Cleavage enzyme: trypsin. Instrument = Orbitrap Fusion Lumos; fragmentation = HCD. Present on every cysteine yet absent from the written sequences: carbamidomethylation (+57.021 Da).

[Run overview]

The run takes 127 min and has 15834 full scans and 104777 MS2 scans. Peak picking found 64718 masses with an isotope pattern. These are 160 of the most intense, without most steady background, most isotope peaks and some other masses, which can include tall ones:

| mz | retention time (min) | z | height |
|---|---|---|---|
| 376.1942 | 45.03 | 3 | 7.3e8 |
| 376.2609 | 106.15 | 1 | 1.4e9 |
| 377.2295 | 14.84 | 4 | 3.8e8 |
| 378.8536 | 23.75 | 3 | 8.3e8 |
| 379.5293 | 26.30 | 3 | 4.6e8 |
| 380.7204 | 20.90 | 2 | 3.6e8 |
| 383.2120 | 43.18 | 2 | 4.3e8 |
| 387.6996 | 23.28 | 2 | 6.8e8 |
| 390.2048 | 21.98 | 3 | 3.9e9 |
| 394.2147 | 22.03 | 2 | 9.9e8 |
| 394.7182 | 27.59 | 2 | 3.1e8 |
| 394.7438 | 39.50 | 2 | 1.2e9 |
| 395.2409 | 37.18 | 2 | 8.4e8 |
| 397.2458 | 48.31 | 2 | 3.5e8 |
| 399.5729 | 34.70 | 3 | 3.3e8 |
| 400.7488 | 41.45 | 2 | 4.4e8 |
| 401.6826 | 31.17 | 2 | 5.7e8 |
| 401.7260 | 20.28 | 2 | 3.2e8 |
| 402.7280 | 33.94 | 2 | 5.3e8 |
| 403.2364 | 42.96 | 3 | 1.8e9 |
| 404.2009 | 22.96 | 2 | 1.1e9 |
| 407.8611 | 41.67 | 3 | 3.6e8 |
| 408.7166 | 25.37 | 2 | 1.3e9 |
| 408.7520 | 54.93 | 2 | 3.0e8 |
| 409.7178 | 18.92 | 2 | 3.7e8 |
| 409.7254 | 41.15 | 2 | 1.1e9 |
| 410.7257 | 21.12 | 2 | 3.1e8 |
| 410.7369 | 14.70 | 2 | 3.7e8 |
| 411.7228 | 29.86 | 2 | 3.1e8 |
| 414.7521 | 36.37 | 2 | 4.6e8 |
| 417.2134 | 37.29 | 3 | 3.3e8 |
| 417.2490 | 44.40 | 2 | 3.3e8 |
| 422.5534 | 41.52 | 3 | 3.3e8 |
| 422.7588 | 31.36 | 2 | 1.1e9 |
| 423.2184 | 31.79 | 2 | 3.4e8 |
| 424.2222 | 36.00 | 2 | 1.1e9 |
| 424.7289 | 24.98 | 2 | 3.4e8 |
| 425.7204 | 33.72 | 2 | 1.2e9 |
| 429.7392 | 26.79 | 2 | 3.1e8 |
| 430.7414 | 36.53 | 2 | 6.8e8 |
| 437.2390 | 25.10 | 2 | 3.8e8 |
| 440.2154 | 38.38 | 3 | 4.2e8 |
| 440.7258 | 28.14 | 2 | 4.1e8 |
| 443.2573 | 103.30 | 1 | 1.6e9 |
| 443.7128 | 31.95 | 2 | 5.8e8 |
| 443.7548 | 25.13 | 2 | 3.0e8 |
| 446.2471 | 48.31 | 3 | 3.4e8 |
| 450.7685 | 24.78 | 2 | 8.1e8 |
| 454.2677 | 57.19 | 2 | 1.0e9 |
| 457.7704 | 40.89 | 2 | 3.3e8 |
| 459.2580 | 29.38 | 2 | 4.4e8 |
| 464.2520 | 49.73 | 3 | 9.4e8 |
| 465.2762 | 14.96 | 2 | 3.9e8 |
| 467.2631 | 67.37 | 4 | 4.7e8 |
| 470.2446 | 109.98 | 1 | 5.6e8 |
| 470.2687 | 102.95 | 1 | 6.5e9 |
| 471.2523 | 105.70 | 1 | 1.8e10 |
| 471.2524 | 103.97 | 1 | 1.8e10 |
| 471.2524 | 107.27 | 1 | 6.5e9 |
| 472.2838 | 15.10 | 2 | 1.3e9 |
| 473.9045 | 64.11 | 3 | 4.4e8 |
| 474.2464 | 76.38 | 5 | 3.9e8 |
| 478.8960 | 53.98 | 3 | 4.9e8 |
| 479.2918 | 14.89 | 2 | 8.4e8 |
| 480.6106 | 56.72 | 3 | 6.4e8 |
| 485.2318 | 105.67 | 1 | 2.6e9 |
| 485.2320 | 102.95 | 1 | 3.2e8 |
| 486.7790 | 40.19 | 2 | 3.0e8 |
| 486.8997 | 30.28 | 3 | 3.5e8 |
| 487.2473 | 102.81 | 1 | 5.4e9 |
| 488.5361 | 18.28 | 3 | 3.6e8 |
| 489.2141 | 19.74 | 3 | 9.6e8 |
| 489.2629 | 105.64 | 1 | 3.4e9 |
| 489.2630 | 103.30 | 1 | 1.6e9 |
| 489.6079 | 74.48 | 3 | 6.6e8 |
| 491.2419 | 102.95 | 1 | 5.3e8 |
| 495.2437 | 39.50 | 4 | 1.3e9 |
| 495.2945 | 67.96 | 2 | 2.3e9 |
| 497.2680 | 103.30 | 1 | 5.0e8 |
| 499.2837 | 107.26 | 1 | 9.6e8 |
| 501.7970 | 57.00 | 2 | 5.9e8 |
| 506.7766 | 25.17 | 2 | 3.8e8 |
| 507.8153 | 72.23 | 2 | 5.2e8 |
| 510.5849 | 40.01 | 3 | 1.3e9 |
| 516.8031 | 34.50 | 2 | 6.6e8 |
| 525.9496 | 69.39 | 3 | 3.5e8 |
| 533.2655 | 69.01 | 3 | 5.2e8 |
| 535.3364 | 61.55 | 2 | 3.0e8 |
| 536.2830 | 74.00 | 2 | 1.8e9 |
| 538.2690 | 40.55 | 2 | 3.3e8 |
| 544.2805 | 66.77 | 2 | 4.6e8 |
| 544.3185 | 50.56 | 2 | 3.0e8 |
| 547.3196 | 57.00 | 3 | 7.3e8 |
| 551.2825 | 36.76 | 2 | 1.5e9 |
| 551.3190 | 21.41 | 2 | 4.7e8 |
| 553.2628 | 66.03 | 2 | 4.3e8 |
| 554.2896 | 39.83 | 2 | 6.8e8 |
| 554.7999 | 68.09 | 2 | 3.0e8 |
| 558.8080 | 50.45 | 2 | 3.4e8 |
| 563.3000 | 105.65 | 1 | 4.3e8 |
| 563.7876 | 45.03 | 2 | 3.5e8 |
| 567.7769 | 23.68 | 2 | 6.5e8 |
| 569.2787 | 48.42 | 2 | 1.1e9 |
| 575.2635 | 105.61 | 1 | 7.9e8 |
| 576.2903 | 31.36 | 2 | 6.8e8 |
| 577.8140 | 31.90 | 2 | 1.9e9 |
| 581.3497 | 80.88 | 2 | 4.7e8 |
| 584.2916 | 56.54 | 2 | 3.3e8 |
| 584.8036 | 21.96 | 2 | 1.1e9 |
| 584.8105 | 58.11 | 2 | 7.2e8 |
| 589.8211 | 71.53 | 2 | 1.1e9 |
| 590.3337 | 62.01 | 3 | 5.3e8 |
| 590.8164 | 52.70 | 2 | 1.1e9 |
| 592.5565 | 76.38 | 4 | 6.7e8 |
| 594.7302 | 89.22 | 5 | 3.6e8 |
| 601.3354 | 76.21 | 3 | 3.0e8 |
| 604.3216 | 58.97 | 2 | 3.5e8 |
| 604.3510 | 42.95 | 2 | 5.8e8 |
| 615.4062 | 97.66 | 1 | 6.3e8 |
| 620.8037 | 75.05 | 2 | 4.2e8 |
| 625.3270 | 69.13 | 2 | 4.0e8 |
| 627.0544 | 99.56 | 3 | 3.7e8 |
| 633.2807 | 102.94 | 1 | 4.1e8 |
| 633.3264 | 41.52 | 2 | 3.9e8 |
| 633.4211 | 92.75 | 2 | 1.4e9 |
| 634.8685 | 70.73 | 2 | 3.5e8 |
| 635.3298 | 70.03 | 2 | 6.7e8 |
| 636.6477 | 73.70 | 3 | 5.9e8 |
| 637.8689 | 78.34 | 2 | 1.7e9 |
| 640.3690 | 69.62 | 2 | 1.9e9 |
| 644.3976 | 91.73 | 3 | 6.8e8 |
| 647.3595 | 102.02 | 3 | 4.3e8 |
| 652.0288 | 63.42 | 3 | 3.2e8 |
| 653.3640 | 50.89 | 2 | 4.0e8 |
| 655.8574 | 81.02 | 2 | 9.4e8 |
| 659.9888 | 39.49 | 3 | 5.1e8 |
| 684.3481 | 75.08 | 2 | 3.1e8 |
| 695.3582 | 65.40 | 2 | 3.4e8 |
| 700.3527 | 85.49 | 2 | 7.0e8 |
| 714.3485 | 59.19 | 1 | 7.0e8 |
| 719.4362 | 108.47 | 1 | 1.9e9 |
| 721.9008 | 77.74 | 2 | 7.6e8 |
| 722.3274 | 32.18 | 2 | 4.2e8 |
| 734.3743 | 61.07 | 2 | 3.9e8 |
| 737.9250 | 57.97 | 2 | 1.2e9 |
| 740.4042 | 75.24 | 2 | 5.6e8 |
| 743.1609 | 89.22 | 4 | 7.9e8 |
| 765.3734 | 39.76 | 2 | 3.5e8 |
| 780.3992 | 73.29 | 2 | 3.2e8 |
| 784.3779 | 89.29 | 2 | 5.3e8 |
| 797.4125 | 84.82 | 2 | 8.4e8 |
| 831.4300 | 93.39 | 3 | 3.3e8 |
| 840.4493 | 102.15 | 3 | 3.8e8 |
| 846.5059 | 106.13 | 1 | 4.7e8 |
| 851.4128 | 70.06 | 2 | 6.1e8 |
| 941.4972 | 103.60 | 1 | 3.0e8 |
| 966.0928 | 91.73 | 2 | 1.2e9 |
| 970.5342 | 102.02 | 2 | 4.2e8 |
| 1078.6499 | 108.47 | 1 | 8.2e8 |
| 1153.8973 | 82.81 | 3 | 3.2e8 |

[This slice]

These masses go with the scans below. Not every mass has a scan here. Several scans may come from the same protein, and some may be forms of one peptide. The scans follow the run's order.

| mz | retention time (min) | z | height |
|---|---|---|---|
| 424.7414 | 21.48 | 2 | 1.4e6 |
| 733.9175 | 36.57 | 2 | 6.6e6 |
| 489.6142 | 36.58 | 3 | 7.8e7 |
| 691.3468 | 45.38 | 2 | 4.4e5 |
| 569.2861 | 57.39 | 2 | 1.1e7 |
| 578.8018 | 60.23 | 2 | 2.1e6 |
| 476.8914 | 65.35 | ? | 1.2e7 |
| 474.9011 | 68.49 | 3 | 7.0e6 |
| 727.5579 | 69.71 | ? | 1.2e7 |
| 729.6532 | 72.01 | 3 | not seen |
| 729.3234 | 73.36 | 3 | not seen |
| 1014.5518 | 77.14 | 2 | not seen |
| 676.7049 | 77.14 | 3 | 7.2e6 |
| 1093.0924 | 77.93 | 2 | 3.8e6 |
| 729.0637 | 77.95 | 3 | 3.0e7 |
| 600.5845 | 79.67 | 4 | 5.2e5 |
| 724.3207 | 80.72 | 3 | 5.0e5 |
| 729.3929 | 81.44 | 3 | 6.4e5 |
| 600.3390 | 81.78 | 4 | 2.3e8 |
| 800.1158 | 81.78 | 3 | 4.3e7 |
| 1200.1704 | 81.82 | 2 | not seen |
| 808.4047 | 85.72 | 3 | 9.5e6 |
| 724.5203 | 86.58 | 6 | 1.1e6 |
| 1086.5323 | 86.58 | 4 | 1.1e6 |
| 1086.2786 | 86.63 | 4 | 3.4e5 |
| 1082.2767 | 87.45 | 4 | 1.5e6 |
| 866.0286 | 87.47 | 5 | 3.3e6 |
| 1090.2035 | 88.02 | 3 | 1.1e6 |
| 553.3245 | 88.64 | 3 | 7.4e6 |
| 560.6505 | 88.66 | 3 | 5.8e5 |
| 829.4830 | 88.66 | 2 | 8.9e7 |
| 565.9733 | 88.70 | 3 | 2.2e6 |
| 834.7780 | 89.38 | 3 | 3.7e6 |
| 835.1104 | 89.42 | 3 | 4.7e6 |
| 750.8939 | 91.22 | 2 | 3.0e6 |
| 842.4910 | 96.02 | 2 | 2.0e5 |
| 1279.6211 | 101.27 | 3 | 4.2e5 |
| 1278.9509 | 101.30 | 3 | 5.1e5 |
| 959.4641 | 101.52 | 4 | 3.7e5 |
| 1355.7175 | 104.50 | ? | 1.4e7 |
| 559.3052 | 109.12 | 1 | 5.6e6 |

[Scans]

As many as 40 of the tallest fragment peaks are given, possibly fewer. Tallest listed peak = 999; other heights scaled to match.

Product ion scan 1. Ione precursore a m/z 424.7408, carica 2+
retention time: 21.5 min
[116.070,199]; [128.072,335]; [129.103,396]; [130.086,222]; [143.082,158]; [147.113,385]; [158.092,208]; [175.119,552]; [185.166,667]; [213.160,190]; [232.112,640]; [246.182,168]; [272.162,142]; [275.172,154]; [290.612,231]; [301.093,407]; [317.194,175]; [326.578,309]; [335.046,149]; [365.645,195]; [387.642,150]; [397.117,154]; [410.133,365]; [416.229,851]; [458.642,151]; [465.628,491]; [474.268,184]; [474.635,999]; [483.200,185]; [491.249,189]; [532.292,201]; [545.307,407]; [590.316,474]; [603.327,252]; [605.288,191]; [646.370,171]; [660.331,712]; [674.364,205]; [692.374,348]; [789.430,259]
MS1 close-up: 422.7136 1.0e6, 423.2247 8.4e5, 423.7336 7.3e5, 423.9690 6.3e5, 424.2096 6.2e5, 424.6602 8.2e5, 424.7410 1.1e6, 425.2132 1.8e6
Putative peptide: RFVEAAR (prob. 0.99)
Fragment assignments: y1 175.119; y3 317.194; y5 545.307; y6 692.374; b4 532.292; b5 603.327; b6 674.364; y1-NH3 158.092; a6 646.370; precursor-NH3++ 416.229

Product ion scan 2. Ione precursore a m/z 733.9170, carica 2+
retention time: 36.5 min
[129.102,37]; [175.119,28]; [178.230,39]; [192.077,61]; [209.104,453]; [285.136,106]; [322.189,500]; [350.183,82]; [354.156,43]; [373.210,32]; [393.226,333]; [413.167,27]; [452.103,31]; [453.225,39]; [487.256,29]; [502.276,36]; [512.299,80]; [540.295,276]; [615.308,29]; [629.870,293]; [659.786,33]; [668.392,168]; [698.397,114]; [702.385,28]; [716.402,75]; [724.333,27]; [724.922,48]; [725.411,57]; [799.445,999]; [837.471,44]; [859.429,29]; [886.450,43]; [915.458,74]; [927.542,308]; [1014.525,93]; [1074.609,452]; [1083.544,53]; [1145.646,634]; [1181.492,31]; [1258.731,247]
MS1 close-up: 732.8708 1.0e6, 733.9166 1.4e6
Putative peptide: AHIAFKPTVAQQR (prob. 0.99)
Fragment assignments: y1 175.119; y4 502.276; y7 799.445; y8 927.542; y9 1074.609; y10 1145.646; y11 1258.731; y11++ 629.870; y12++ 698.397; b2 209.104; b3 322.189; b4 393.226; b5 540.295; b6 668.392; a5 512.299; precursor-NH3++ 725.411

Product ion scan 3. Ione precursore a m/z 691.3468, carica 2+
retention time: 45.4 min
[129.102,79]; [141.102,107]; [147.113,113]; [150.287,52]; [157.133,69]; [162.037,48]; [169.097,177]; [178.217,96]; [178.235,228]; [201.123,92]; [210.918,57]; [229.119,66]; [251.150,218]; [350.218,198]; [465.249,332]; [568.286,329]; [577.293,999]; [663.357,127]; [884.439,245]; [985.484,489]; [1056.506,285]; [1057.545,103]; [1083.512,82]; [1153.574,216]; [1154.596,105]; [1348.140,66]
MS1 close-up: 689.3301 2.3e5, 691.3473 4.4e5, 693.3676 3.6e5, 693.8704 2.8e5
Putative peptide: LDPATGSLYTSEK (prob. 0.90)
Fragment assignments: y1 147.113; y8 884.439; y9 985.484; y10 1056.506; y11 1153.574; y11++ 577.293; b2 229.119; y1-H2O 129.102; y11-H2O++ 568.286; a2 201.123; internal PA-CO 141.102; internal PA 169.097

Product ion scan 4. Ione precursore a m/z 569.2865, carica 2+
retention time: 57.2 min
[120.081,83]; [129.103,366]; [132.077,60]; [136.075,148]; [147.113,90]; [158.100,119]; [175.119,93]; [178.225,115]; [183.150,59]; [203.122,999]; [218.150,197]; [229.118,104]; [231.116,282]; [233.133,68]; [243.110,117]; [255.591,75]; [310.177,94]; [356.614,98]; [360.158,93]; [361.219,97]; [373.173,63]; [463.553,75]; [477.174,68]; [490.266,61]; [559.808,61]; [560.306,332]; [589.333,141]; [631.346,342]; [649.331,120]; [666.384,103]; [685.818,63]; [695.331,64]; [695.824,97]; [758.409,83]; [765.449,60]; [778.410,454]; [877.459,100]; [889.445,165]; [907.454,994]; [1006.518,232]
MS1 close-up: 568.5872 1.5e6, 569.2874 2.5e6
Putative peptide: MVEFAGLQDK (prob. 0.99)
Fragment assignments: y1 147.113; y5 560.306; y6 631.346; y7 778.410; y8 907.454; y9 1006.518; b2 231.116; b3 360.158; y1-H2O 129.103; y3-NH3 373.173; y8-H2O 889.445; a2 203.122; internal VE 229.118; imm F 120.081

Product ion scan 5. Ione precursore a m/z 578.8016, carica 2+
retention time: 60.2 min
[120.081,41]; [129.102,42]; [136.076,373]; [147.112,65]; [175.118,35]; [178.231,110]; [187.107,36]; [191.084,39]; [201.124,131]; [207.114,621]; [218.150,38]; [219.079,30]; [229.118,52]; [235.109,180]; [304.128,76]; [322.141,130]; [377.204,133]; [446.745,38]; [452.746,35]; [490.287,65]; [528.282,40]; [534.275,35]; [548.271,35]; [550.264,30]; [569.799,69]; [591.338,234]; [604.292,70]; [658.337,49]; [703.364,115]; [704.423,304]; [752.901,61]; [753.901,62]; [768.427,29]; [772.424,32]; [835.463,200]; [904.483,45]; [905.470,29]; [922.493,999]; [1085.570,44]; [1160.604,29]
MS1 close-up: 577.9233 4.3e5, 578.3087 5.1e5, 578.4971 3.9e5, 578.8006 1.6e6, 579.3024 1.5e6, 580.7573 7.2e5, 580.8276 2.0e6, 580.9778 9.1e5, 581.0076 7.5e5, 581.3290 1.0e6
Putative peptide: AYSMLTITEK (prob. 0.99)
Fragment assignments: y1 147.112; y3 377.204; y4 490.287; y5 591.338; y6 704.423; y7 835.463; y8 922.493; y9 1085.570; b2 235.109; b3 322.141; y1-H2O 129.102; y8-H2O 904.483; y8-NH3 905.470; y8-H2O++ 452.746; y9-H2O++ 534.275; b3-H2O 304.128; a2 207.114; precursor-H2O++ 569.799; internal SM-CO 191.084; internal SM 219.079; imm Y 136.076

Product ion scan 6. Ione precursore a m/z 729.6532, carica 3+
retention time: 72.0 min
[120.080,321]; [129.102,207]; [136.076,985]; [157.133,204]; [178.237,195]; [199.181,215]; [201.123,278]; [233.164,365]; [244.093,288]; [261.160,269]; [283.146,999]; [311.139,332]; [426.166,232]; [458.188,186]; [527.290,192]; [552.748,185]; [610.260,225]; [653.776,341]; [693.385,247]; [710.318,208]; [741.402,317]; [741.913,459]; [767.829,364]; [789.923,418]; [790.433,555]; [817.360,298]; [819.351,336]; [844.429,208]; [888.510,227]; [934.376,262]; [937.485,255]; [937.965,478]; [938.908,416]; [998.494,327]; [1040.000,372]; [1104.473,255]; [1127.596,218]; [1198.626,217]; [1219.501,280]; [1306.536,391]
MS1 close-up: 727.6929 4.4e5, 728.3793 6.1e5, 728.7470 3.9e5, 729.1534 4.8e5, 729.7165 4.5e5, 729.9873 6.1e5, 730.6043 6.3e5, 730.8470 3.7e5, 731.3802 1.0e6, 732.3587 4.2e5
Putative peptide: YFDQVDISN(+0.98)GLDWSM(+15.99)DHK (prob. 0.98)
Fragment assignments: y6 819.351; y7 934.376; y9 1104.473; y9++ 552.748; y10 1219.501; y10++ 610.260; y11 1306.536; y11++ 653.776; y12++ 710.318; y13++ 767.829; y14++ 817.360; y16++ 938.908; b2 311.139; b3 426.166; y1-H2O 129.102; a2 283.146; internal IS 201.123; internal DQ 244.093; internal DQVD 458.188; imm F 120.080; imm Y 136.076

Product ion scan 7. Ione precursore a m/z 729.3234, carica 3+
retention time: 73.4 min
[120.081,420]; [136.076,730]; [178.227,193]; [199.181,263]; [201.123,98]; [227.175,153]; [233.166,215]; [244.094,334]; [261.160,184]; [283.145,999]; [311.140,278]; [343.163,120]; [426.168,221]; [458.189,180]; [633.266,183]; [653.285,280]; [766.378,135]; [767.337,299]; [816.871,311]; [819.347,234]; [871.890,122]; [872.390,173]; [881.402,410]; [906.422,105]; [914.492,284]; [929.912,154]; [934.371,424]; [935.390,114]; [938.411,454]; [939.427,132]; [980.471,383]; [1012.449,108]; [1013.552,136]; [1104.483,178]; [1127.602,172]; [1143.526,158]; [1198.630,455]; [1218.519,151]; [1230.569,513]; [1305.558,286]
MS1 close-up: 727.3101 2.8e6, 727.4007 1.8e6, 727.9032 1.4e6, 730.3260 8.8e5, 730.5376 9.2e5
Relative to scan 6, the neutral mass is about 0.99 Da lighter. Recurring here: that scan's b2, b3, y6, y7 and y9. Shifted by that mass, divided by the ion's charge: scan 6's y10 to 1218.519, y11 to 1305.558, y13++ to 767.337, y14++ to 816.871, y16++ to 938.411.
Putative peptide: YFDQVDISNGLDWSM(+15.99)DHK (prob. 0.99)
Fragment assignments: y5 633.266; y6 819.347; y7 934.371; y9 1104.483; y10 1218.519; y11 1305.558; y13++ 767.337; y14++ 816.871; y16++ 938.411; b2 311.140; b3 426.168; b5 653.285; b7 881.402; y15-H2O++ 871.890; y15-NH3++ 872.390; y16-NH3++ 929.912; a2 283.145; internal IS 201.123; internal DQ 244.094; internal DQV 343.163; internal DQVD 458.189; imm F 120.081; imm Y 136.076

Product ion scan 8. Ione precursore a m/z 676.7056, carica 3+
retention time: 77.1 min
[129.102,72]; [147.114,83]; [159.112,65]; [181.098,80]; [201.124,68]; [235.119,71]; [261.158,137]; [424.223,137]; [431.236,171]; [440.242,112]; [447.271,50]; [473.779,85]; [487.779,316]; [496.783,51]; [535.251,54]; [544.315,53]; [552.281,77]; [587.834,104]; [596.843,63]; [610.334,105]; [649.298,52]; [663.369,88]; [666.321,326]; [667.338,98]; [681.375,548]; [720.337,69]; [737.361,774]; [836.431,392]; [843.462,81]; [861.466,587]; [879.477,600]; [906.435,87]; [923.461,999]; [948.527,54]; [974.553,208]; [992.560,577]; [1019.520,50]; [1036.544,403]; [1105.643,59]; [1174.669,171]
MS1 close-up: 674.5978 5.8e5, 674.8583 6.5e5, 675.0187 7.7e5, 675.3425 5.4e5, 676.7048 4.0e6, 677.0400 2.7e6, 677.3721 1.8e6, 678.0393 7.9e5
Putative peptide: HPVLYAPTILSVANQYNK (prob. 0.99)
Fragment assignments: y1 147.114; y2 261.158; y3 424.223; y4 552.281; y5 666.321; y6 737.361; y7 836.431; y8 923.461; y9 1036.544; b2 235.119; b4 447.271; b5 610.334; b6 681.375; b8 879.477; b8++ 440.242; b9 992.560; b9++ 496.783; b10 1105.643; b11++ 596.843; y1-H2O 129.102; y4-NH3 535.251; y5-NH3 649.298; y6-NH3 720.337; y8-NH3 906.435; y9-NH3 1019.520; b6-H2O 663.369; b8-H2O 861.466; b8-H2O++ 431.236; b9-H2O 974.553; b9-H2O++ 487.779; b10-H2O++ 544.315; b11-H2O 1174.669; b11-H2O++ 587.834; internal LS 201.124

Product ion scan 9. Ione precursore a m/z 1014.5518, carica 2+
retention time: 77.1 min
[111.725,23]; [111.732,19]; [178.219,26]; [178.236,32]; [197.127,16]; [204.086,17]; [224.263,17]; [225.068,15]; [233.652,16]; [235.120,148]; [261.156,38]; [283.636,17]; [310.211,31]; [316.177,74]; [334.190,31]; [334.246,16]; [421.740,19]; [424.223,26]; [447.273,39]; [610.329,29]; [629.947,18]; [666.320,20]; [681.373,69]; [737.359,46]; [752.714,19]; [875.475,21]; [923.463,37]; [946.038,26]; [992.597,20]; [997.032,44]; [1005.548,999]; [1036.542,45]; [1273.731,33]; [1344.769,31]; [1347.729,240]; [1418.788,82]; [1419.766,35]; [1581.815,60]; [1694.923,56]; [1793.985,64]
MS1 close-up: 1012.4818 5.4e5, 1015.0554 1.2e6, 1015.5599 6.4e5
The same neutral mass as scan 8, in a different charge state and at about the same time. The peaks in common include that scan's b5, b6, y2, y3, y5, y6, y8 and y9.
Putative peptide: HPVLYAPTILSVANQYNK (prob. 0.99)
Fragment assignments: y2 261.156; y3 424.223; y5 666.320; y6 737.359; y8 923.463; y9 1036.542; y12 1347.729; y13 1418.788; y14 1581.815; y15 1694.923; y16 1793.985; y17++ 946.038; b2 235.120; b3 334.190; b4 447.273; b5 610.329; b6 681.373; b3-H2O 316.177; b12-H2O 1273.731; b13-H2O 1344.769; b16-H2O++ 875.475; precursor-H2O++ 1005.548; internal PV 197.127; internal PVL 310.211

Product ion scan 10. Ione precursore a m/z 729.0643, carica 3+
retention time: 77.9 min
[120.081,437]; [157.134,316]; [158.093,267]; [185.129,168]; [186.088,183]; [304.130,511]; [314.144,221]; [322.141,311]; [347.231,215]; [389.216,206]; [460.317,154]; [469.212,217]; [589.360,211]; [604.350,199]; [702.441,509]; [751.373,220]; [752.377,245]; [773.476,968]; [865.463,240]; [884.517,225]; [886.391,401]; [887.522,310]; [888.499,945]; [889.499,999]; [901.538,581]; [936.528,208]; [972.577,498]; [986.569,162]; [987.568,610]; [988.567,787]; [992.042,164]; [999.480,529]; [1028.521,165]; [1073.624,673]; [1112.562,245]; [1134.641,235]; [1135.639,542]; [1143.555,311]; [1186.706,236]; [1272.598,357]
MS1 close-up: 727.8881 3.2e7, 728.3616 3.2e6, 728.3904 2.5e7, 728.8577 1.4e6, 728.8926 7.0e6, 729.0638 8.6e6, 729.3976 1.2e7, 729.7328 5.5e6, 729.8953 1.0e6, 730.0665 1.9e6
Putative peptide: NAQGEEKEILTAQALELSLK (prob. 0.99)
Fragment assignments: y3 347.231; y4 460.317; y5 589.360; y6 702.441; y7 773.476; y8 901.538; y9 972.577; y10 1073.624; y11 1186.706; y17++ 936.528; b2 186.088; b3 314.144; b8 886.391; b9 999.480; b10 1112.562; y8-NH3 884.517; y18-NH3++ 992.042; a2 158.093; internal AL-CO 157.134; internal AL 185.129
Looks chimeric with: SSFFVNGLTLGGQK/2 at m/z 727.89, with b3 322.141; y4 389.216; b4 469.212; y10 986.569

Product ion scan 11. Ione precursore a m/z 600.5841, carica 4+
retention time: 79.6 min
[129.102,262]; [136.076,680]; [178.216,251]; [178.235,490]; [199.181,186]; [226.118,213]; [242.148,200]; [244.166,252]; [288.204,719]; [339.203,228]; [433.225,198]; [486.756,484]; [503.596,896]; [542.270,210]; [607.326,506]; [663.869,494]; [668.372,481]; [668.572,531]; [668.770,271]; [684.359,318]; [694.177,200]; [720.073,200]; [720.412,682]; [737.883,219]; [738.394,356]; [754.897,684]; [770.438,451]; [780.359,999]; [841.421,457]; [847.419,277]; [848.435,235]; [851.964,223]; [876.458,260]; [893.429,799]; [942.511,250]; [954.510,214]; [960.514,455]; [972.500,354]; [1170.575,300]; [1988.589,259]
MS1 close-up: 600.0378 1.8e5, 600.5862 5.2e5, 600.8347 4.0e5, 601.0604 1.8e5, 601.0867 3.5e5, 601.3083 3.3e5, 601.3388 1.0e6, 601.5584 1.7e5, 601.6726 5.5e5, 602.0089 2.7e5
Putative peptide: VPLSAN(+0.98)TYLLLIQPHHTPDLR (prob. 0.80); anything else (prob. 0.20)
Fragment assignments: y2 288.204; y6 738.394; y8 972.500; y8++ 486.756; y10++ 607.326; y11++ 663.869; y12++ 720.412; y17+++ 668.372; b7 684.359; b8 847.419; b9 960.514; y9-NH3++ 542.270; b9-H2O 942.511; internal IQP 339.203; imm Y 136.076

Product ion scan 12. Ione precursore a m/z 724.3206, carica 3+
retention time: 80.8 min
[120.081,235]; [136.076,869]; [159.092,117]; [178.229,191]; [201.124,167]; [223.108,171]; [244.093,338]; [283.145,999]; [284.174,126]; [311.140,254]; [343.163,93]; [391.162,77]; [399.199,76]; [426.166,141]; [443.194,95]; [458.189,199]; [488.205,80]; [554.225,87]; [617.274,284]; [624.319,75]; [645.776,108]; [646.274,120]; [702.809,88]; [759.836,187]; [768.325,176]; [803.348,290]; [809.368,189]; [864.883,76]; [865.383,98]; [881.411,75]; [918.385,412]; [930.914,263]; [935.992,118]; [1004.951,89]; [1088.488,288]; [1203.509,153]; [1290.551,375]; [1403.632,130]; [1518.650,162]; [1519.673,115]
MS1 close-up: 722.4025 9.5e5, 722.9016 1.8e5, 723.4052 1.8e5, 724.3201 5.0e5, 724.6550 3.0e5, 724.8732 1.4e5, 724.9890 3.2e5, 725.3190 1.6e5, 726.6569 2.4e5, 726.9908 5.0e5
Compared with scan 6, the neutral mass is about 16.00 Da lighter. Recurring here: that scan's b2 and b3. Shifted by that mass: scan 6's y6 to 803.348, y7 to 918.385, y9 to 1088.488, y10 to 1203.509, y11 to 1290.551.
Putative peptide: YFDQVDISN(+0.98)GLDWSMDHK (prob. 0.99)
Fragment assignments: y2 284.174; y3 399.199; y5 617.274; y6 803.348; y7 918.385; y9 1088.488; y10 1203.509; y11 1290.551; y11++ 645.776; y12 1403.632; y13 1518.650; y13++ 759.836; y14++ 809.368; y16++ 930.914; b2 311.140; b3 426.166; b4 554.225; b6 768.325; b7 881.411; y15-NH3++ 864.883; a2 283.145; internal IS 201.124; internal DQ 244.093; internal DQV 343.163; internal FDQ 391.162; internal DQVD 458.189; imm F 120.081; imm Y 136.076; imm W 159.092; y11++ isotope 646.274; y15-NH3++ isotope 865.383

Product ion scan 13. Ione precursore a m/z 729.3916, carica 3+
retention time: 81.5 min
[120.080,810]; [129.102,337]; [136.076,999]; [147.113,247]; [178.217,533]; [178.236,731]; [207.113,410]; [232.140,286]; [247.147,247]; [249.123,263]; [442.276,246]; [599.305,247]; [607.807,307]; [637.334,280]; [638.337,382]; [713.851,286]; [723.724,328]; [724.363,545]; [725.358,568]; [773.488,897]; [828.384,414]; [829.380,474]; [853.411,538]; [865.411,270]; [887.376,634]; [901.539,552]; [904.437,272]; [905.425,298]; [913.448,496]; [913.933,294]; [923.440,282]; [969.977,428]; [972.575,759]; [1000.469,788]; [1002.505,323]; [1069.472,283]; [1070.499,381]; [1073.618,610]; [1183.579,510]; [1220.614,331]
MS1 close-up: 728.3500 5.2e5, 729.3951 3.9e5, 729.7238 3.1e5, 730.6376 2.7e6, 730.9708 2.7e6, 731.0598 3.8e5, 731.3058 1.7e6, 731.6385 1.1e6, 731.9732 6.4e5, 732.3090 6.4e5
Relative to scan 10, this peptide measures about 0.98 Da heavier. Recurring here: scan 10's y7, y8, y9 and y10. Moved by the same mass: that scan's b8 to 887.376, b9 to 1000.469.
Putative peptide: N(+0.98)AQGEEKEILTAQALELSLK (prob. 0.75); NAQ(+0.98)GEEKEILTAQALELSLK (prob. 0.10); anything else (prob. 0.15)
Fragment assignments for the first candidate: y1 147.113; y7 773.488; y8 901.539; y9 972.575; y10 1073.618; b8 887.376; b9 1000.469; b11++ 607.807; y1-H2O 129.102; precursor-NH3+++ 723.724

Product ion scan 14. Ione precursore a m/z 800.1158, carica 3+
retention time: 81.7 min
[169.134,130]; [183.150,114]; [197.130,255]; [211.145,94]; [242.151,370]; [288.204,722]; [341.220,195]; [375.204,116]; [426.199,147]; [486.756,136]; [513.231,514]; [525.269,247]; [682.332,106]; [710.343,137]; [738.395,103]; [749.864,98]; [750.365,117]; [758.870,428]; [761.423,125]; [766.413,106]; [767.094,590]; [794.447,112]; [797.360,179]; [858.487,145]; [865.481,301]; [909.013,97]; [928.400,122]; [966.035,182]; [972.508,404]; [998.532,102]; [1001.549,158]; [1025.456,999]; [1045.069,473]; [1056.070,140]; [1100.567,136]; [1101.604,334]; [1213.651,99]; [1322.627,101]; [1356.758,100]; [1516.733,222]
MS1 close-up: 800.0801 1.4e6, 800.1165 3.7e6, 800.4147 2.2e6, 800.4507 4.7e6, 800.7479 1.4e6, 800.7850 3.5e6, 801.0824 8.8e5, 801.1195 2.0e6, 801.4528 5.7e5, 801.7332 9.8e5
Putative peptide: VPLSANTYLLLIQPHHTPDLR (prob. 0.99)
Fragment assignments: y2 288.204; y6 738.395; y8 972.508; y8++ 486.756; y9 1100.567; y10 1213.651; y14++ 858.487; y15++ 909.013; y16++ 966.035; y17++ 1001.549; y18++ 1045.069; y19++ 1101.604; y20+++ 767.094; b2 197.130; b19++ 1056.070; a2 169.134; precursor-NH3+++ 794.447

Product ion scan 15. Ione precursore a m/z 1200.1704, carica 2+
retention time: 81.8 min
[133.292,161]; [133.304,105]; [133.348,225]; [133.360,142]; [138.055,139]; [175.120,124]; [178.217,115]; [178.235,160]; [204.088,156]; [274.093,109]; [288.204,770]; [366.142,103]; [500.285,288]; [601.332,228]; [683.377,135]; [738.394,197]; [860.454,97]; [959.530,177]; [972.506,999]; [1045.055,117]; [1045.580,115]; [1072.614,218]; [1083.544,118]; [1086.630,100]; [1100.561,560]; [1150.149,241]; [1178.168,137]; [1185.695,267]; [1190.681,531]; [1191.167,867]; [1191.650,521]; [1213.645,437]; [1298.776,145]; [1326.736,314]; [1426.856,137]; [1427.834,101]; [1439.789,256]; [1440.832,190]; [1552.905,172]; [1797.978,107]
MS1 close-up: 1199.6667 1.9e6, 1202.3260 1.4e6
Putative peptide: VPLSANTYLLLIQPHHTPDLR via the M+1 peak (prob. 0.99)
Fragment assignments: y1 175.120; y2 288.204; y4 500.285; y5 601.332; y6 738.394; y8 972.506; y9 1100.561; y10 1213.645; y11 1326.736; y13 1552.905; y18++ 1045.055; y20++ 1150.149; b7 683.377; b9 959.530; b10 1072.614; b11 1185.695; b12 1298.776; b13 1426.856; y9-NH3 1083.544; precursor-H2O++ 1190.681; precursor-NH3++ 1191.167

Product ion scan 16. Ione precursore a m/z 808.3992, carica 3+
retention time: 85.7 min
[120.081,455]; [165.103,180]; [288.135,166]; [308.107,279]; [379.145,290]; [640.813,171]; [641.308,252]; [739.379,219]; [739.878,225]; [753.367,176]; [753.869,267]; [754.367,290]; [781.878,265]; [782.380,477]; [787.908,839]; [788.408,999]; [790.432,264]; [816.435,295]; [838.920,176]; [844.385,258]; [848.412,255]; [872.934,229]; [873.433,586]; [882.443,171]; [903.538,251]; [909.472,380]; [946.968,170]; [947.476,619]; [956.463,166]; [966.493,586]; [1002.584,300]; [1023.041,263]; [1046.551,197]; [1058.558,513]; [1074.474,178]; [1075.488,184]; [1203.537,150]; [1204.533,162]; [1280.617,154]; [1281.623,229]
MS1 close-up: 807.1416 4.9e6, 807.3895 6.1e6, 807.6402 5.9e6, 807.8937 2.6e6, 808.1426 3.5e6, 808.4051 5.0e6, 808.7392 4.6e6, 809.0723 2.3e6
Putative peptide: FCALNWEDQSAVVLATVDKEK (prob. 0.90)
Fragment assignments: y7 790.432; y9 1002.584; y15++ 816.435; y16++ 909.472; y17++ 966.493; y18++ 1023.041; y19++ 1058.558; b2 308.107; b3 379.145; imm F 120.081

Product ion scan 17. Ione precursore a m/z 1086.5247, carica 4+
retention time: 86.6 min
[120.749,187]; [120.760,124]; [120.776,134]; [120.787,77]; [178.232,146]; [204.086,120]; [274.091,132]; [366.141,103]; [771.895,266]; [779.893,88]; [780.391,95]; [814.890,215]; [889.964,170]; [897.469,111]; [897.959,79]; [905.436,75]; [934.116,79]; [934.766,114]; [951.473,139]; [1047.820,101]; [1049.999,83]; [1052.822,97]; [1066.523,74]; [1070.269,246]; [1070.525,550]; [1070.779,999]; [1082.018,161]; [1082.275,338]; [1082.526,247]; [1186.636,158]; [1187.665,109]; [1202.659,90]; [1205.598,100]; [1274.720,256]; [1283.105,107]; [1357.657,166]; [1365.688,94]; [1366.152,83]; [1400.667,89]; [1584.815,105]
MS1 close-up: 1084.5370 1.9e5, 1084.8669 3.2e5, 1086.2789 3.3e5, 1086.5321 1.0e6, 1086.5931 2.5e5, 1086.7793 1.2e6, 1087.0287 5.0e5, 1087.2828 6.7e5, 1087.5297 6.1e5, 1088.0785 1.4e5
Putative peptide: unidentified

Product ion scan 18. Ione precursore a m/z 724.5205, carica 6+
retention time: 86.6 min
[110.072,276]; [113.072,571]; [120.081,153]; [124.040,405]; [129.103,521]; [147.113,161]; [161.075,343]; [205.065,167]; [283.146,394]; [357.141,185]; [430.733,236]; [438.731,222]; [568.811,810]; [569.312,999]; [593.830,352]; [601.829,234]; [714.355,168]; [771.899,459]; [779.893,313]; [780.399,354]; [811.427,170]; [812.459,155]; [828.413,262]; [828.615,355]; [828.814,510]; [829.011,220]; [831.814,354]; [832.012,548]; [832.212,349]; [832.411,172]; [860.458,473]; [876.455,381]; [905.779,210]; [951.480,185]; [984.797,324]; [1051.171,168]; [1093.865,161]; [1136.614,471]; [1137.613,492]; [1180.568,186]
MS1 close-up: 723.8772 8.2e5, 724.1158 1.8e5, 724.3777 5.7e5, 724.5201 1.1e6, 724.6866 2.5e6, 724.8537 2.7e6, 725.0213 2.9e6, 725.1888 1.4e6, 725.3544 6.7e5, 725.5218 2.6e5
Putative peptide: GM(+15.99)SAQTHGLLGQFFHPFDFQVSDVHPGSDPTKPDATMVVK (prob. 0.60); anything else (prob. 0.40)
Fragment assignments: y1 147.113; y8 860.458; y8++ 430.733; y11++ 593.830; y15++ 771.899; b2 205.065; y1-H2O 129.103; imm H 110.072; imm F 120.081

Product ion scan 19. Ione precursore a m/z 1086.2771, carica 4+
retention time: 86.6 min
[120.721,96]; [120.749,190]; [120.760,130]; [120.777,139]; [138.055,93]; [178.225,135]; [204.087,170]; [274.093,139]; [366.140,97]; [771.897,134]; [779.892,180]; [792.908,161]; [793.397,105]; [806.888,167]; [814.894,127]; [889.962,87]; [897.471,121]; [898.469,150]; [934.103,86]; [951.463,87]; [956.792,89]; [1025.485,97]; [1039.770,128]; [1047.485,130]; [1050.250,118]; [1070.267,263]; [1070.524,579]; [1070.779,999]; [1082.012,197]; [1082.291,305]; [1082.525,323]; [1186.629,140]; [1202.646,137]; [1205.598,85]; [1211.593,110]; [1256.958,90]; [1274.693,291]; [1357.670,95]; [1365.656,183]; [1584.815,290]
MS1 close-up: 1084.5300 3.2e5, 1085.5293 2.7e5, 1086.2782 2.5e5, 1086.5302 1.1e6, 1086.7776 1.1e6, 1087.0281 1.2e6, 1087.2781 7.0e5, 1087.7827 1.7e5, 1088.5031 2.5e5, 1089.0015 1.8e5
Putative peptide: GMSAQTHGLLGQFFHPFDFQVSDVHPGSDPTKPDATM(+15.99)VVK (prob. 0.60); anything else (prob. 0.40)
Fragment assignments: y11 1202.646; y15++ 779.892; y25++ 1365.656; b15++ 806.888; b29+++ 1047.485; precursor-CH4SO++++ 1070.267; precursor-NH3++++ 1082.012; precursor-CH4SO++++ isotope 1070.524; precursor-CH4SO++++ 2nd isotope 1070.779

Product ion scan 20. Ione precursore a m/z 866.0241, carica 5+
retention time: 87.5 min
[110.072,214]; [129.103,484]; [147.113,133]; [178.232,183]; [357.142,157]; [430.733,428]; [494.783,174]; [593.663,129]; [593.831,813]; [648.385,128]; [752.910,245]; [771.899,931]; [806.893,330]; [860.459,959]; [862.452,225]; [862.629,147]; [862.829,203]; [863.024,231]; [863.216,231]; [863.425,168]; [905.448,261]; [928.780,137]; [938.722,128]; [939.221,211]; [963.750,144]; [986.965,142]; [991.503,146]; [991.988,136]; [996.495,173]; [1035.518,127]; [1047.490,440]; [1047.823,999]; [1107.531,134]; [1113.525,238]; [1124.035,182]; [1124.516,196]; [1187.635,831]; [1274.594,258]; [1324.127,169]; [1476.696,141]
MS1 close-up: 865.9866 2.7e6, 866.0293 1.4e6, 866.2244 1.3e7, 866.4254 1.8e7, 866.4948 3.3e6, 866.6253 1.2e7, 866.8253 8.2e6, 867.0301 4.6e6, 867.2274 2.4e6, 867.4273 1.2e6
Putative peptide: GMSAQTHGLLGQFFHPFDFQVSDVHPGSDPTKPDATMVVK (prob. 0.90)
Fragment assignments: y1 147.113; y6 648.385; y8 860.459; y8++ 430.733; y9++ 494.783; y11++ 593.831; y15++ 771.899; y25+++ 905.448; b10 996.495; b15++ 806.893; b20++ 1124.035; b23++ 1274.594; b24++ 1324.127; b25+++ 928.780; b29+++ 1047.490; b31+++ 1113.525; y1-H2O 129.103; b11-H2O 1035.518; precursor-NH3^5 862.629; internal PGSD 357.142; imm H 110.072; precursor-NH3^5 isotope 862.829; precursor-NH3^5 2nd isotope 863.024; b29+++ isotope 1047.823

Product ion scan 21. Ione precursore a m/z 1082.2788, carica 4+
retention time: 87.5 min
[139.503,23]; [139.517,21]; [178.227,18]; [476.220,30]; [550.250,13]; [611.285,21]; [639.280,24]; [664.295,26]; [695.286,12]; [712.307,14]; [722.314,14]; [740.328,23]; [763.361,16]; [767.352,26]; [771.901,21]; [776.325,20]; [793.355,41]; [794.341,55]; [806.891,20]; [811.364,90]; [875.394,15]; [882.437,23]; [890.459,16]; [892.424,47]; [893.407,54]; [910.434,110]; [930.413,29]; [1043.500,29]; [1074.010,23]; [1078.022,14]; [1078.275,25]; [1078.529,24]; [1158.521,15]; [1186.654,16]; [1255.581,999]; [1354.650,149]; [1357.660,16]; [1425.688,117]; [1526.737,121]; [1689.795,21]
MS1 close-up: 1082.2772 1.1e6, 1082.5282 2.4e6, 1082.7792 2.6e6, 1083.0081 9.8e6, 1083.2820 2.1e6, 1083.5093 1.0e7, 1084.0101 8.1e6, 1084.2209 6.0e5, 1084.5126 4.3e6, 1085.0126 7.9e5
Putative peptide: GMSAQTHGLLGQFFHPFDFQVSDVHPGSDPTKPDATMVVK (prob. 0.60); anything else (prob. 0.40)
Fragment assignments: y11 1186.654; y15++ 771.901; y25++ 1357.660; b15++ 806.891; b7-H2O 695.286; precursor-NH3++++ 1078.022; precursor-NH3++++ isotope 1078.275; precursor-NH3++++ 2nd isotope 1078.529
Looks chimeric with: VFNDYTAVPDLYFENAMR/2 at m/z 1083.01, with b5 639.280; b6 740.328; y6 767.352; b7 811.364; b8 910.434; y7 930.413; y8 1043.500; y9 1158.521; y10 1255.581; y11 1354.650; y12 1425.688; y13 1526.737; y14 1689.795

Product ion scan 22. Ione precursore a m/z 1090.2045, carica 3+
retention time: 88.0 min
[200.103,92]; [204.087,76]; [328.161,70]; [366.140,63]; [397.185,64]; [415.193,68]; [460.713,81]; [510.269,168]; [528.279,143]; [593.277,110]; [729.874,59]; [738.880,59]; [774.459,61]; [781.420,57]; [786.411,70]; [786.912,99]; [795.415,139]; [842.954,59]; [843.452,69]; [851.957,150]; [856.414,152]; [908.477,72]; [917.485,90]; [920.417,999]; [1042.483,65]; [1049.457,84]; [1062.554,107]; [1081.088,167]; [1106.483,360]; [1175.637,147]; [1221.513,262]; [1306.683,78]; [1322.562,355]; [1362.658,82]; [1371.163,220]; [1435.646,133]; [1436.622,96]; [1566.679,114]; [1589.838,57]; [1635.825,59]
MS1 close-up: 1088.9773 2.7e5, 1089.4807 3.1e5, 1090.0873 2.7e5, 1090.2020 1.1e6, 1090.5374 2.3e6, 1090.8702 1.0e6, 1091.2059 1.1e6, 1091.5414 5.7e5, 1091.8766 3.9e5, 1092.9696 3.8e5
Putative peptide: AQQSLPELSNHASILIMLTDGEPTEGVM(+15.99)DR (prob. 0.90)
Fragment assignments: y5 593.277; y8 920.417; y8++ 460.713; y9 1049.457; y10 1106.483; y11 1221.513; y12 1322.562; y13 1435.646; y14 1566.679; y25++ 1371.163; b2 200.103; b3 328.161; b4 415.193; b5 528.279; b14++ 738.880; b15 1589.838; b15++ 795.415; b16++ 851.957; b17++ 917.485; y8-CH4SO 856.414; y10-CH4SO 1042.483; y25-NH3++ 1362.658; b4-H2O 397.185; b5-H2O 510.269; b14-H2O++ 729.874; b15-H2O++ 786.411; b15-NH3++ 786.912; b16-H2O++ 842.954; b16-NH3++ 843.452; b17-H2O++ 908.477

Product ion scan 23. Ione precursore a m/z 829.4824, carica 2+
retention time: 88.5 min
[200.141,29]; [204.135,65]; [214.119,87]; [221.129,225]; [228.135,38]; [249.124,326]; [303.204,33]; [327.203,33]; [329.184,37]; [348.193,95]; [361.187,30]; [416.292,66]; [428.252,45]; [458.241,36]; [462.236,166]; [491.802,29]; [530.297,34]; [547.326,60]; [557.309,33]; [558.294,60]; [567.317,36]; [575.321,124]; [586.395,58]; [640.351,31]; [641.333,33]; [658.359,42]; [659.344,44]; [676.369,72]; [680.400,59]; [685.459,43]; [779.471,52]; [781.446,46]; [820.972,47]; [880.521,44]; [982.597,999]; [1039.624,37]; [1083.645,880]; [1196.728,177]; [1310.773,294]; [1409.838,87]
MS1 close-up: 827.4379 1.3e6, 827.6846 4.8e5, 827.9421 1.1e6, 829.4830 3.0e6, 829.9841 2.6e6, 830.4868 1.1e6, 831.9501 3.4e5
Putative peptide: TFVNITPAEVGILVGK (prob. 0.99)
Fragment assignments: y2 204.135; y3 303.204; y4 416.292; y6 586.395; y7 685.459; y10 982.597; y10++ 491.802; y11 1083.645; y12 1196.728; y13 1310.773; y14 1409.838; b2 249.124; b3 348.193; b4 462.236; b5 575.321; b6 676.369; b5-H2O 557.309; b5-NH3 558.294; b6-H2O 658.359; b6-NH3 659.344; a2 221.129; a5 547.326; precursor-NH3++ 820.972; internal NI-CO 200.141; internal VN 214.119; internal NI 228.135; internal VNI 327.203; internal NIT 329.184; internal FVN 361.187; internal VNIT 428.252; internal PAEVGI 567.317

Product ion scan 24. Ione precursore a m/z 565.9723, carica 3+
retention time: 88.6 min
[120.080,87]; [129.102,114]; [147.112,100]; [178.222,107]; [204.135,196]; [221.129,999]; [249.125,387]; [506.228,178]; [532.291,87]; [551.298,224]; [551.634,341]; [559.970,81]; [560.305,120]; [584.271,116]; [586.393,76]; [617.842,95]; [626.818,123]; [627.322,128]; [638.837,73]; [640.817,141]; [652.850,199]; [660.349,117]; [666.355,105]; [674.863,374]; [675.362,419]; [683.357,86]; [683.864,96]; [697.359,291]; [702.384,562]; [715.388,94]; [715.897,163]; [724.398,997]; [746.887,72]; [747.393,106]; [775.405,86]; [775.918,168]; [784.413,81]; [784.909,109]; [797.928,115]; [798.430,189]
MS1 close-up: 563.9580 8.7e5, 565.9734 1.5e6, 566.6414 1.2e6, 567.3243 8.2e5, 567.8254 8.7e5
Putative peptide: TFVNITPAEVGILVGK with a calcium ion in place of two protons (+37.947 Da); the site is not settled (prob. 0.40); anything else (prob. 0.60)
Fragment assignments: y1 147.112; y2 204.135; y6 586.393; y12++ 617.842; y13++ 674.863; y14++ 724.398; y15++ 797.928; y15+++ 532.291; b2 249.125; y1-H2O 129.102; y13-NH3++ 666.355; y14-H2O++ 715.388; a2 221.129; precursor-H2O+++ 559.970; imm F 120.080; precursor-H2O+++ isotope 560.305; y13++ isotope 675.362; y15++ isotope 798.430

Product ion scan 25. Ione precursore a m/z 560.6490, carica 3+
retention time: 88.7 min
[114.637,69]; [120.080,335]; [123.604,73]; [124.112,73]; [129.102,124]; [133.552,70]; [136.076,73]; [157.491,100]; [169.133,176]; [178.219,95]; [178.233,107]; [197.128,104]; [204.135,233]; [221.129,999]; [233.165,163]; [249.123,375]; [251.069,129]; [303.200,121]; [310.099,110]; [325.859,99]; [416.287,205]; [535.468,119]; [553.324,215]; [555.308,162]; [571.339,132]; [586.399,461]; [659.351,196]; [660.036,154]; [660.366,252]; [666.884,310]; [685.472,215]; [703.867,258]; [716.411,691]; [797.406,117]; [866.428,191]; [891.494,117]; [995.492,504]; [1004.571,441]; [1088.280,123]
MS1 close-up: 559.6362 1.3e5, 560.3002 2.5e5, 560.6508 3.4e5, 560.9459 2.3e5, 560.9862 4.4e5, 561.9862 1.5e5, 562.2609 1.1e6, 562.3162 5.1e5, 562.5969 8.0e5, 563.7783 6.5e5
Against scan 23, the neutral mass is about 21.97 Da heavier. Recurring here: that scan's b2, y2, y3, y4, y6 and y7. Moved by the same mass: scan 23's y10 to 1004.571.
Putative peptide: TFVNITPAEVGILVGK, carrying a sodium ion in place of a proton (+21.982 Da) at an undetermined site (prob. 0.90)
Fragment assignments: y2 204.135; y3 303.200; y4 416.287; y6 586.399; y7 685.472; y10 1004.571; y11++ 553.324; y13++ 666.884; y14++ 716.411; b2 249.123; b9 995.492; y1-H2O 129.102; b6-NH3 659.351; a2 221.129; imm F 120.080

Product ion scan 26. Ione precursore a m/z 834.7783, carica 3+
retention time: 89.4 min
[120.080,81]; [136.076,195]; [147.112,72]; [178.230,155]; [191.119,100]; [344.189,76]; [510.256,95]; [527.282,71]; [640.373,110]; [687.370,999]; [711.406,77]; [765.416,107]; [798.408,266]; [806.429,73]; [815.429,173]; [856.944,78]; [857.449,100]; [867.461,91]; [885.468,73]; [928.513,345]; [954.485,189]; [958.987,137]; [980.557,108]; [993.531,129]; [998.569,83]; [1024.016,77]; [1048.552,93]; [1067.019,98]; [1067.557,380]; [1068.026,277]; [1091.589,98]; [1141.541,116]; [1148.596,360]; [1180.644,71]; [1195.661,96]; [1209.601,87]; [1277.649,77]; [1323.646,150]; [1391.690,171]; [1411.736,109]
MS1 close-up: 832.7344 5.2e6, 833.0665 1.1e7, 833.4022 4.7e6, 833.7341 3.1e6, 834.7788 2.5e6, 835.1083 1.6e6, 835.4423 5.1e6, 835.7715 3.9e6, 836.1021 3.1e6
Putative peptide: QEGLVIASSLLNEGYLQPAGDLSK (prob. 0.99)
Fragment assignments: y1 147.112; y7 687.370; y7++ 344.189; y8 815.429; y9 928.513; y10 1091.589; y11 1148.596; y12 1277.649; y13 1391.690; b5 527.282; b6 640.373; b7 711.406; b9 885.468; b10 998.569; b14 1411.736; y8-NH3 798.408; b5-NH3 510.256; b9-H2O 867.461; b10-H2O 980.557; imm Y 136.076

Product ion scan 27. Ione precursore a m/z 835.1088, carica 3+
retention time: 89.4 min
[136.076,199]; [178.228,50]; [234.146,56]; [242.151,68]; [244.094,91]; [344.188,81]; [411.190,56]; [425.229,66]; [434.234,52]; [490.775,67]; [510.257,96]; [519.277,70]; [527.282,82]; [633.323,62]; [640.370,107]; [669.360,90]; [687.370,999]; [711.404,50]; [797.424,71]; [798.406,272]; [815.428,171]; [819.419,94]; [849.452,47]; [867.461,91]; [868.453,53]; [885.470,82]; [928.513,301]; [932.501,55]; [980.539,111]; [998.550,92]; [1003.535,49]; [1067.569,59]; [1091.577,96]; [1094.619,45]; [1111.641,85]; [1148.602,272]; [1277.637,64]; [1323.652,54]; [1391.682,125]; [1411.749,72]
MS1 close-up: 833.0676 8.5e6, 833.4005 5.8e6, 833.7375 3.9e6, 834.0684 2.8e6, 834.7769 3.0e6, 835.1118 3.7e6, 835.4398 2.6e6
Putative peptide: QEGLVIASSLLNEGYLQPAGDLSK via the M+1 peak (prob. 0.99)
Fragment assignments: y2 234.146; y5 519.277; y7 687.370; y7++ 344.188; y8 815.428; y9 928.513; y10 1091.577; y11 1148.602; y12 1277.637; y13 1391.682; b5 527.282; b6 640.370; b7 711.404; b9 885.470; b10 998.550; b11 1111.641; b14 1411.749; y7-H2O 669.360; y8-H2O 797.424; y8-NH3 798.406; b4-NH3 411.190; b5-NH3 510.257; b9-H2O 867.461; b9-NH3 868.453; b10-H2O 980.539; b11-NH3 1094.619; internal LQ 242.151; internal NE 244.094; imm Y 136.076

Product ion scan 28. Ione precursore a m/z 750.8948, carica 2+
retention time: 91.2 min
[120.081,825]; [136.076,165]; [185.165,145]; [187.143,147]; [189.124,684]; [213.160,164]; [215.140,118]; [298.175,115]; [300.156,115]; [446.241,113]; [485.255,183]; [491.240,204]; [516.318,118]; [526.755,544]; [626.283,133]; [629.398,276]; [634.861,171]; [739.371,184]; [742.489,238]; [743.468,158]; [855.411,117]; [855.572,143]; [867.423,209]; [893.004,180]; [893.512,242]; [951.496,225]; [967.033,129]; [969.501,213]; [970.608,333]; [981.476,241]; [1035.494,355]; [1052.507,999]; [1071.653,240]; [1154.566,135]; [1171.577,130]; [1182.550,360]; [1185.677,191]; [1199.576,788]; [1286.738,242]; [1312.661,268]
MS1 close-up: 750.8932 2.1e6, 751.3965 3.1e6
Putative peptide: LGEYYLQNAFLVA (prob. 0.99)
Fragment assignments: y2 189.124; b3 300.156; b5 626.283; b6 739.371; b7 867.423; b8 981.476; b9 1052.507; b10 1199.576; b11 1312.661; b10-NH3 1182.550; a10 1171.577; internal LV-CO 185.165; internal LV 213.160; internal NAFL 446.241; imm F 120.081; imm Y 136.076

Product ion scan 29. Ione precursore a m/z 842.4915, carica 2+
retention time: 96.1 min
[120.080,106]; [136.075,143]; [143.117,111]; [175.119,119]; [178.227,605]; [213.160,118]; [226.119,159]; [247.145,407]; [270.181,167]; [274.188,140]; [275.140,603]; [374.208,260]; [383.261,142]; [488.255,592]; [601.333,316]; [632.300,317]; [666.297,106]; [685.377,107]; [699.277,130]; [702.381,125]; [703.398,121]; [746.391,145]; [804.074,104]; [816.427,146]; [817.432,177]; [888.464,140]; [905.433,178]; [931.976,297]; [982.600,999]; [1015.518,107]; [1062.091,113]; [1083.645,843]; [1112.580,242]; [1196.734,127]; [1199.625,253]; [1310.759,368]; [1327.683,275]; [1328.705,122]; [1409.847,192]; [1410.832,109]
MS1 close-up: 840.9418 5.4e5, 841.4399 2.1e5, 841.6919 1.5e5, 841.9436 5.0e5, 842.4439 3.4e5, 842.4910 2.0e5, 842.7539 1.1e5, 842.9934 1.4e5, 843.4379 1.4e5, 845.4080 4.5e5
Putative peptide: (+26.02)-TFVNITPAEVGILVGK (prob. 0.35); anything else (prob. 0.65)
Fragment assignments: y10 982.600; y11 1083.645; y12 1196.734; y13 1310.759; y14 1409.847; b2 275.140; b3 374.208; b4 488.255; b5 601.333; b6 702.381; a2 247.145; internal LV 213.160; internal VGI 270.181; imm F 120.080

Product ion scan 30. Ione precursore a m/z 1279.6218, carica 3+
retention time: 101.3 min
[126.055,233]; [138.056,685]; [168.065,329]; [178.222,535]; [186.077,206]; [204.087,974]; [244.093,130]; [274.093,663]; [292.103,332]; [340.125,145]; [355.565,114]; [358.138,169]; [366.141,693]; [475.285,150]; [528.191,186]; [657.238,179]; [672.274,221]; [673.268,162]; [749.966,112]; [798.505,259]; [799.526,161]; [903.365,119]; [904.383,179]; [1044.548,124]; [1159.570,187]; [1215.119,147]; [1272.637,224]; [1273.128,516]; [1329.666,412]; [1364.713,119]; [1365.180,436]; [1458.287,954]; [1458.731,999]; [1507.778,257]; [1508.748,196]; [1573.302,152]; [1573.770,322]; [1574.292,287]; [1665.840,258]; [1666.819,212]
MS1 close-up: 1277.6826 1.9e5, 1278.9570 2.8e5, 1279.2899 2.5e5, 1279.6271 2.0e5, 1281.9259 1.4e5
Putative peptide: ENNFGGAMVWAIDLDDFTGTFCN(+0.98)QGKFPLINTLK via the M+2 peak (prob. 0.60); ENNFGGAMVWAIDLDDFTGTFCNQ(+0.98)GKFPLINTLK via the M+2 peak (prob. 0.15); ENNFGGAMVWAIDLDDFTGTFCNQGKFPLINTLK via the M+3 peak (prob. 0.15)
Fragment assignments for the first candidate: y4 475.285; y7 798.505; y22++ 1273.128; y23++ 1329.666; y24++ 1365.180; y26++ 1507.778; y27++ 1573.302; y30++ 1665.840; b2 244.093; b3 358.138; b3-H2O 340.125; b7-H2O 672.274; b7-NH3 673.268; b9-NH3 903.365

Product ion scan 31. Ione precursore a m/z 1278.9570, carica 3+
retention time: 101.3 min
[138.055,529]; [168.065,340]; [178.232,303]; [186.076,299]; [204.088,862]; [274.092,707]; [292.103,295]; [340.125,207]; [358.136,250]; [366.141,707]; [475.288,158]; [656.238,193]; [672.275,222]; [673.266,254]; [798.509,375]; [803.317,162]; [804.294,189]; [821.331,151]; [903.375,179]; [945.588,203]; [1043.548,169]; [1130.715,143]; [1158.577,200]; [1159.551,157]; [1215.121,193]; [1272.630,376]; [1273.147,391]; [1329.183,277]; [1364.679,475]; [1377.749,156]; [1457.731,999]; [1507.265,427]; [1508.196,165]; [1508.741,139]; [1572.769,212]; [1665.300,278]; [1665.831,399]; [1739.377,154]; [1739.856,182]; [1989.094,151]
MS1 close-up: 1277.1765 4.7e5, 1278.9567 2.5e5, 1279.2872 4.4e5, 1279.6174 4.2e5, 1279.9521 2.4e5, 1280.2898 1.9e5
Putative peptide: ENNFGGAMVWAIDLDDFTGTFCNQGKFPLINTLK via the M+1 peak (prob. 0.90)
Fragment assignments: y4 475.288; y7 798.509; y8 945.588; y10 1130.715; y18++ 1043.548; y20++ 1158.577; y21++ 1215.121; y22++ 1272.630; y23++ 1329.183; y24++ 1364.679; y25++ 1457.731; y26++ 1507.265; y27++ 1572.769; y30++ 1665.300; b3 358.136; b8 821.331; b3-H2O 340.125; b7-H2O 672.275; b7-NH3 673.266; b8-H2O 803.317; b8-NH3 804.294; b9-NH3 903.375

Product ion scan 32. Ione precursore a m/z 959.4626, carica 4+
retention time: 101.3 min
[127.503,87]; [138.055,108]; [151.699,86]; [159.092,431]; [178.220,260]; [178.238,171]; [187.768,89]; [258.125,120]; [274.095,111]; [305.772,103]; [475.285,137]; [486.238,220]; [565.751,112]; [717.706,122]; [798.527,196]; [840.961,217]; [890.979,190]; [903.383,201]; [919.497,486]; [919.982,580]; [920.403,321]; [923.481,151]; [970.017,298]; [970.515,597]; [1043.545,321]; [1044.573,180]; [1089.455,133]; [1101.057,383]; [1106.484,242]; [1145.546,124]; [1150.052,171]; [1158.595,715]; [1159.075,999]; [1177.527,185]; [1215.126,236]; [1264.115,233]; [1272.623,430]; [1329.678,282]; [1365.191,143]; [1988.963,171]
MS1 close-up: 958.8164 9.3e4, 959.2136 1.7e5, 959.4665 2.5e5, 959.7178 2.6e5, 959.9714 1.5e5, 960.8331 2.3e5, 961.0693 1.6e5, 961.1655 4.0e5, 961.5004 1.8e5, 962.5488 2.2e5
Putative peptide: unassigned

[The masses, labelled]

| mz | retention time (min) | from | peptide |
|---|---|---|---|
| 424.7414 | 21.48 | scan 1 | RFVEAAR |
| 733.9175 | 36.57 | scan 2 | AHIAFKPTVAQQR |
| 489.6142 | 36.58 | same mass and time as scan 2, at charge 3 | AHIAFKPTVAQQR |
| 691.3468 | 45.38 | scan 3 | LDPATGSLYTSEK |
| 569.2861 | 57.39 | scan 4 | MVEFAGLQDK |
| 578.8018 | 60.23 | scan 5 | AYSMLTITEK |
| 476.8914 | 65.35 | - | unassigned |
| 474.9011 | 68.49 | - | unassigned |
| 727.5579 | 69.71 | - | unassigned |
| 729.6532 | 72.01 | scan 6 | YFDQVDISN(+0.98)GLDWSM(+15.99)DHK |
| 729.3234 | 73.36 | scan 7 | YFDQVDISNGLDWSM(+15.99)DHK |
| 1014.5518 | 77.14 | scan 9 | HPVLYAPTILSVANQYNK |
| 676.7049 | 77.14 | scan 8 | HPVLYAPTILSVANQYNK |
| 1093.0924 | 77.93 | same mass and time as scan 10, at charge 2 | NAQGEEKEILTAQALELSLK |
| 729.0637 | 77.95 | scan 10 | NAQGEEKEILTAQALELSLK |
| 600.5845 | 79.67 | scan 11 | VPLSAN(+0.98)TYLLLIQPHHTPDLR (uncertain) |
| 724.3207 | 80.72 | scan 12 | YFDQVDISN(+0.98)GLDWSMDHK |
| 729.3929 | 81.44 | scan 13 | N(+0.98)AQGEEKEILTAQALELSLK (site uncertain) |
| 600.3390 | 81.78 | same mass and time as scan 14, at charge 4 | VPLSANTYLLLIQPHHTPDLR |
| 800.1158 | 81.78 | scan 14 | VPLSANTYLLLIQPHHTPDLR |
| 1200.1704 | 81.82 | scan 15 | VPLSANTYLLLIQPHHTPDLR via the M+1 peak |
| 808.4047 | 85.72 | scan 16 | FCALNWEDQSAVVLATVDKEK |
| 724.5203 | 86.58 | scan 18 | GM(+15.99)SAQTHGLLGQFFHPFDFQVSDVHPGSDPTKPDATMVVK (uncertain) |
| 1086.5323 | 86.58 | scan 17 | unassigned |
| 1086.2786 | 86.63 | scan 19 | GMSAQTHGLLGQFFHPFDFQVSDVHPGSDPTKPDATM(+15.99)VVK (uncertain) |
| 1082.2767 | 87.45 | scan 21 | GMSAQTHGLLGQFFHPFDFQVSDVHPGSDPTKPDATMVVK (uncertain) |
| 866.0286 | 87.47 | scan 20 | GMSAQTHGLLGQFFHPFDFQVSDVHPGSDPTKPDATMVVK |
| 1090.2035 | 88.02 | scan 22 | AQQSLPELSNHASILIMLTDGEPTEGVM(+15.99)DR |
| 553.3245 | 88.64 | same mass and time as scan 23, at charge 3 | TFVNITPAEVGILVGK |
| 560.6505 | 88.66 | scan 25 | TFVNITPAEVGILVGK, carrying a sodium ion in place of a proton (+21.982 Da) at an undetermined site |
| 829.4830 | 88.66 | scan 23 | TFVNITPAEVGILVGK |
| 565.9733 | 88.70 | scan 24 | TFVNITPAEVGILVGK, carrying a calcium ion in place of two protons (+37.947 Da) at an undetermined site (only a guess) |
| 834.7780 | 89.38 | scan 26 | QEGLVIASSLLNEGYLQPAGDLSK |
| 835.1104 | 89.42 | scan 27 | QEGLVIASSLLNEGYLQPAGDLSK via the M+1 peak |
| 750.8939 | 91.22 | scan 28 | LGEYYLQNAFLVA |
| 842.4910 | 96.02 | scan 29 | (+26.02)-TFVNITPAEVGILVGK (only a guess) |
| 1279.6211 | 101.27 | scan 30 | ENNFGGAMVWAIDLDDFTGTFCN(+0.98)QGKFPLINTLK via the M+2 peak (uncertain) |
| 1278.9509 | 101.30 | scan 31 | ENNFGGAMVWAIDLDDFTGTFCNQGKFPLINTLK via the M+1 peak |
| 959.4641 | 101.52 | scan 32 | unassigned |
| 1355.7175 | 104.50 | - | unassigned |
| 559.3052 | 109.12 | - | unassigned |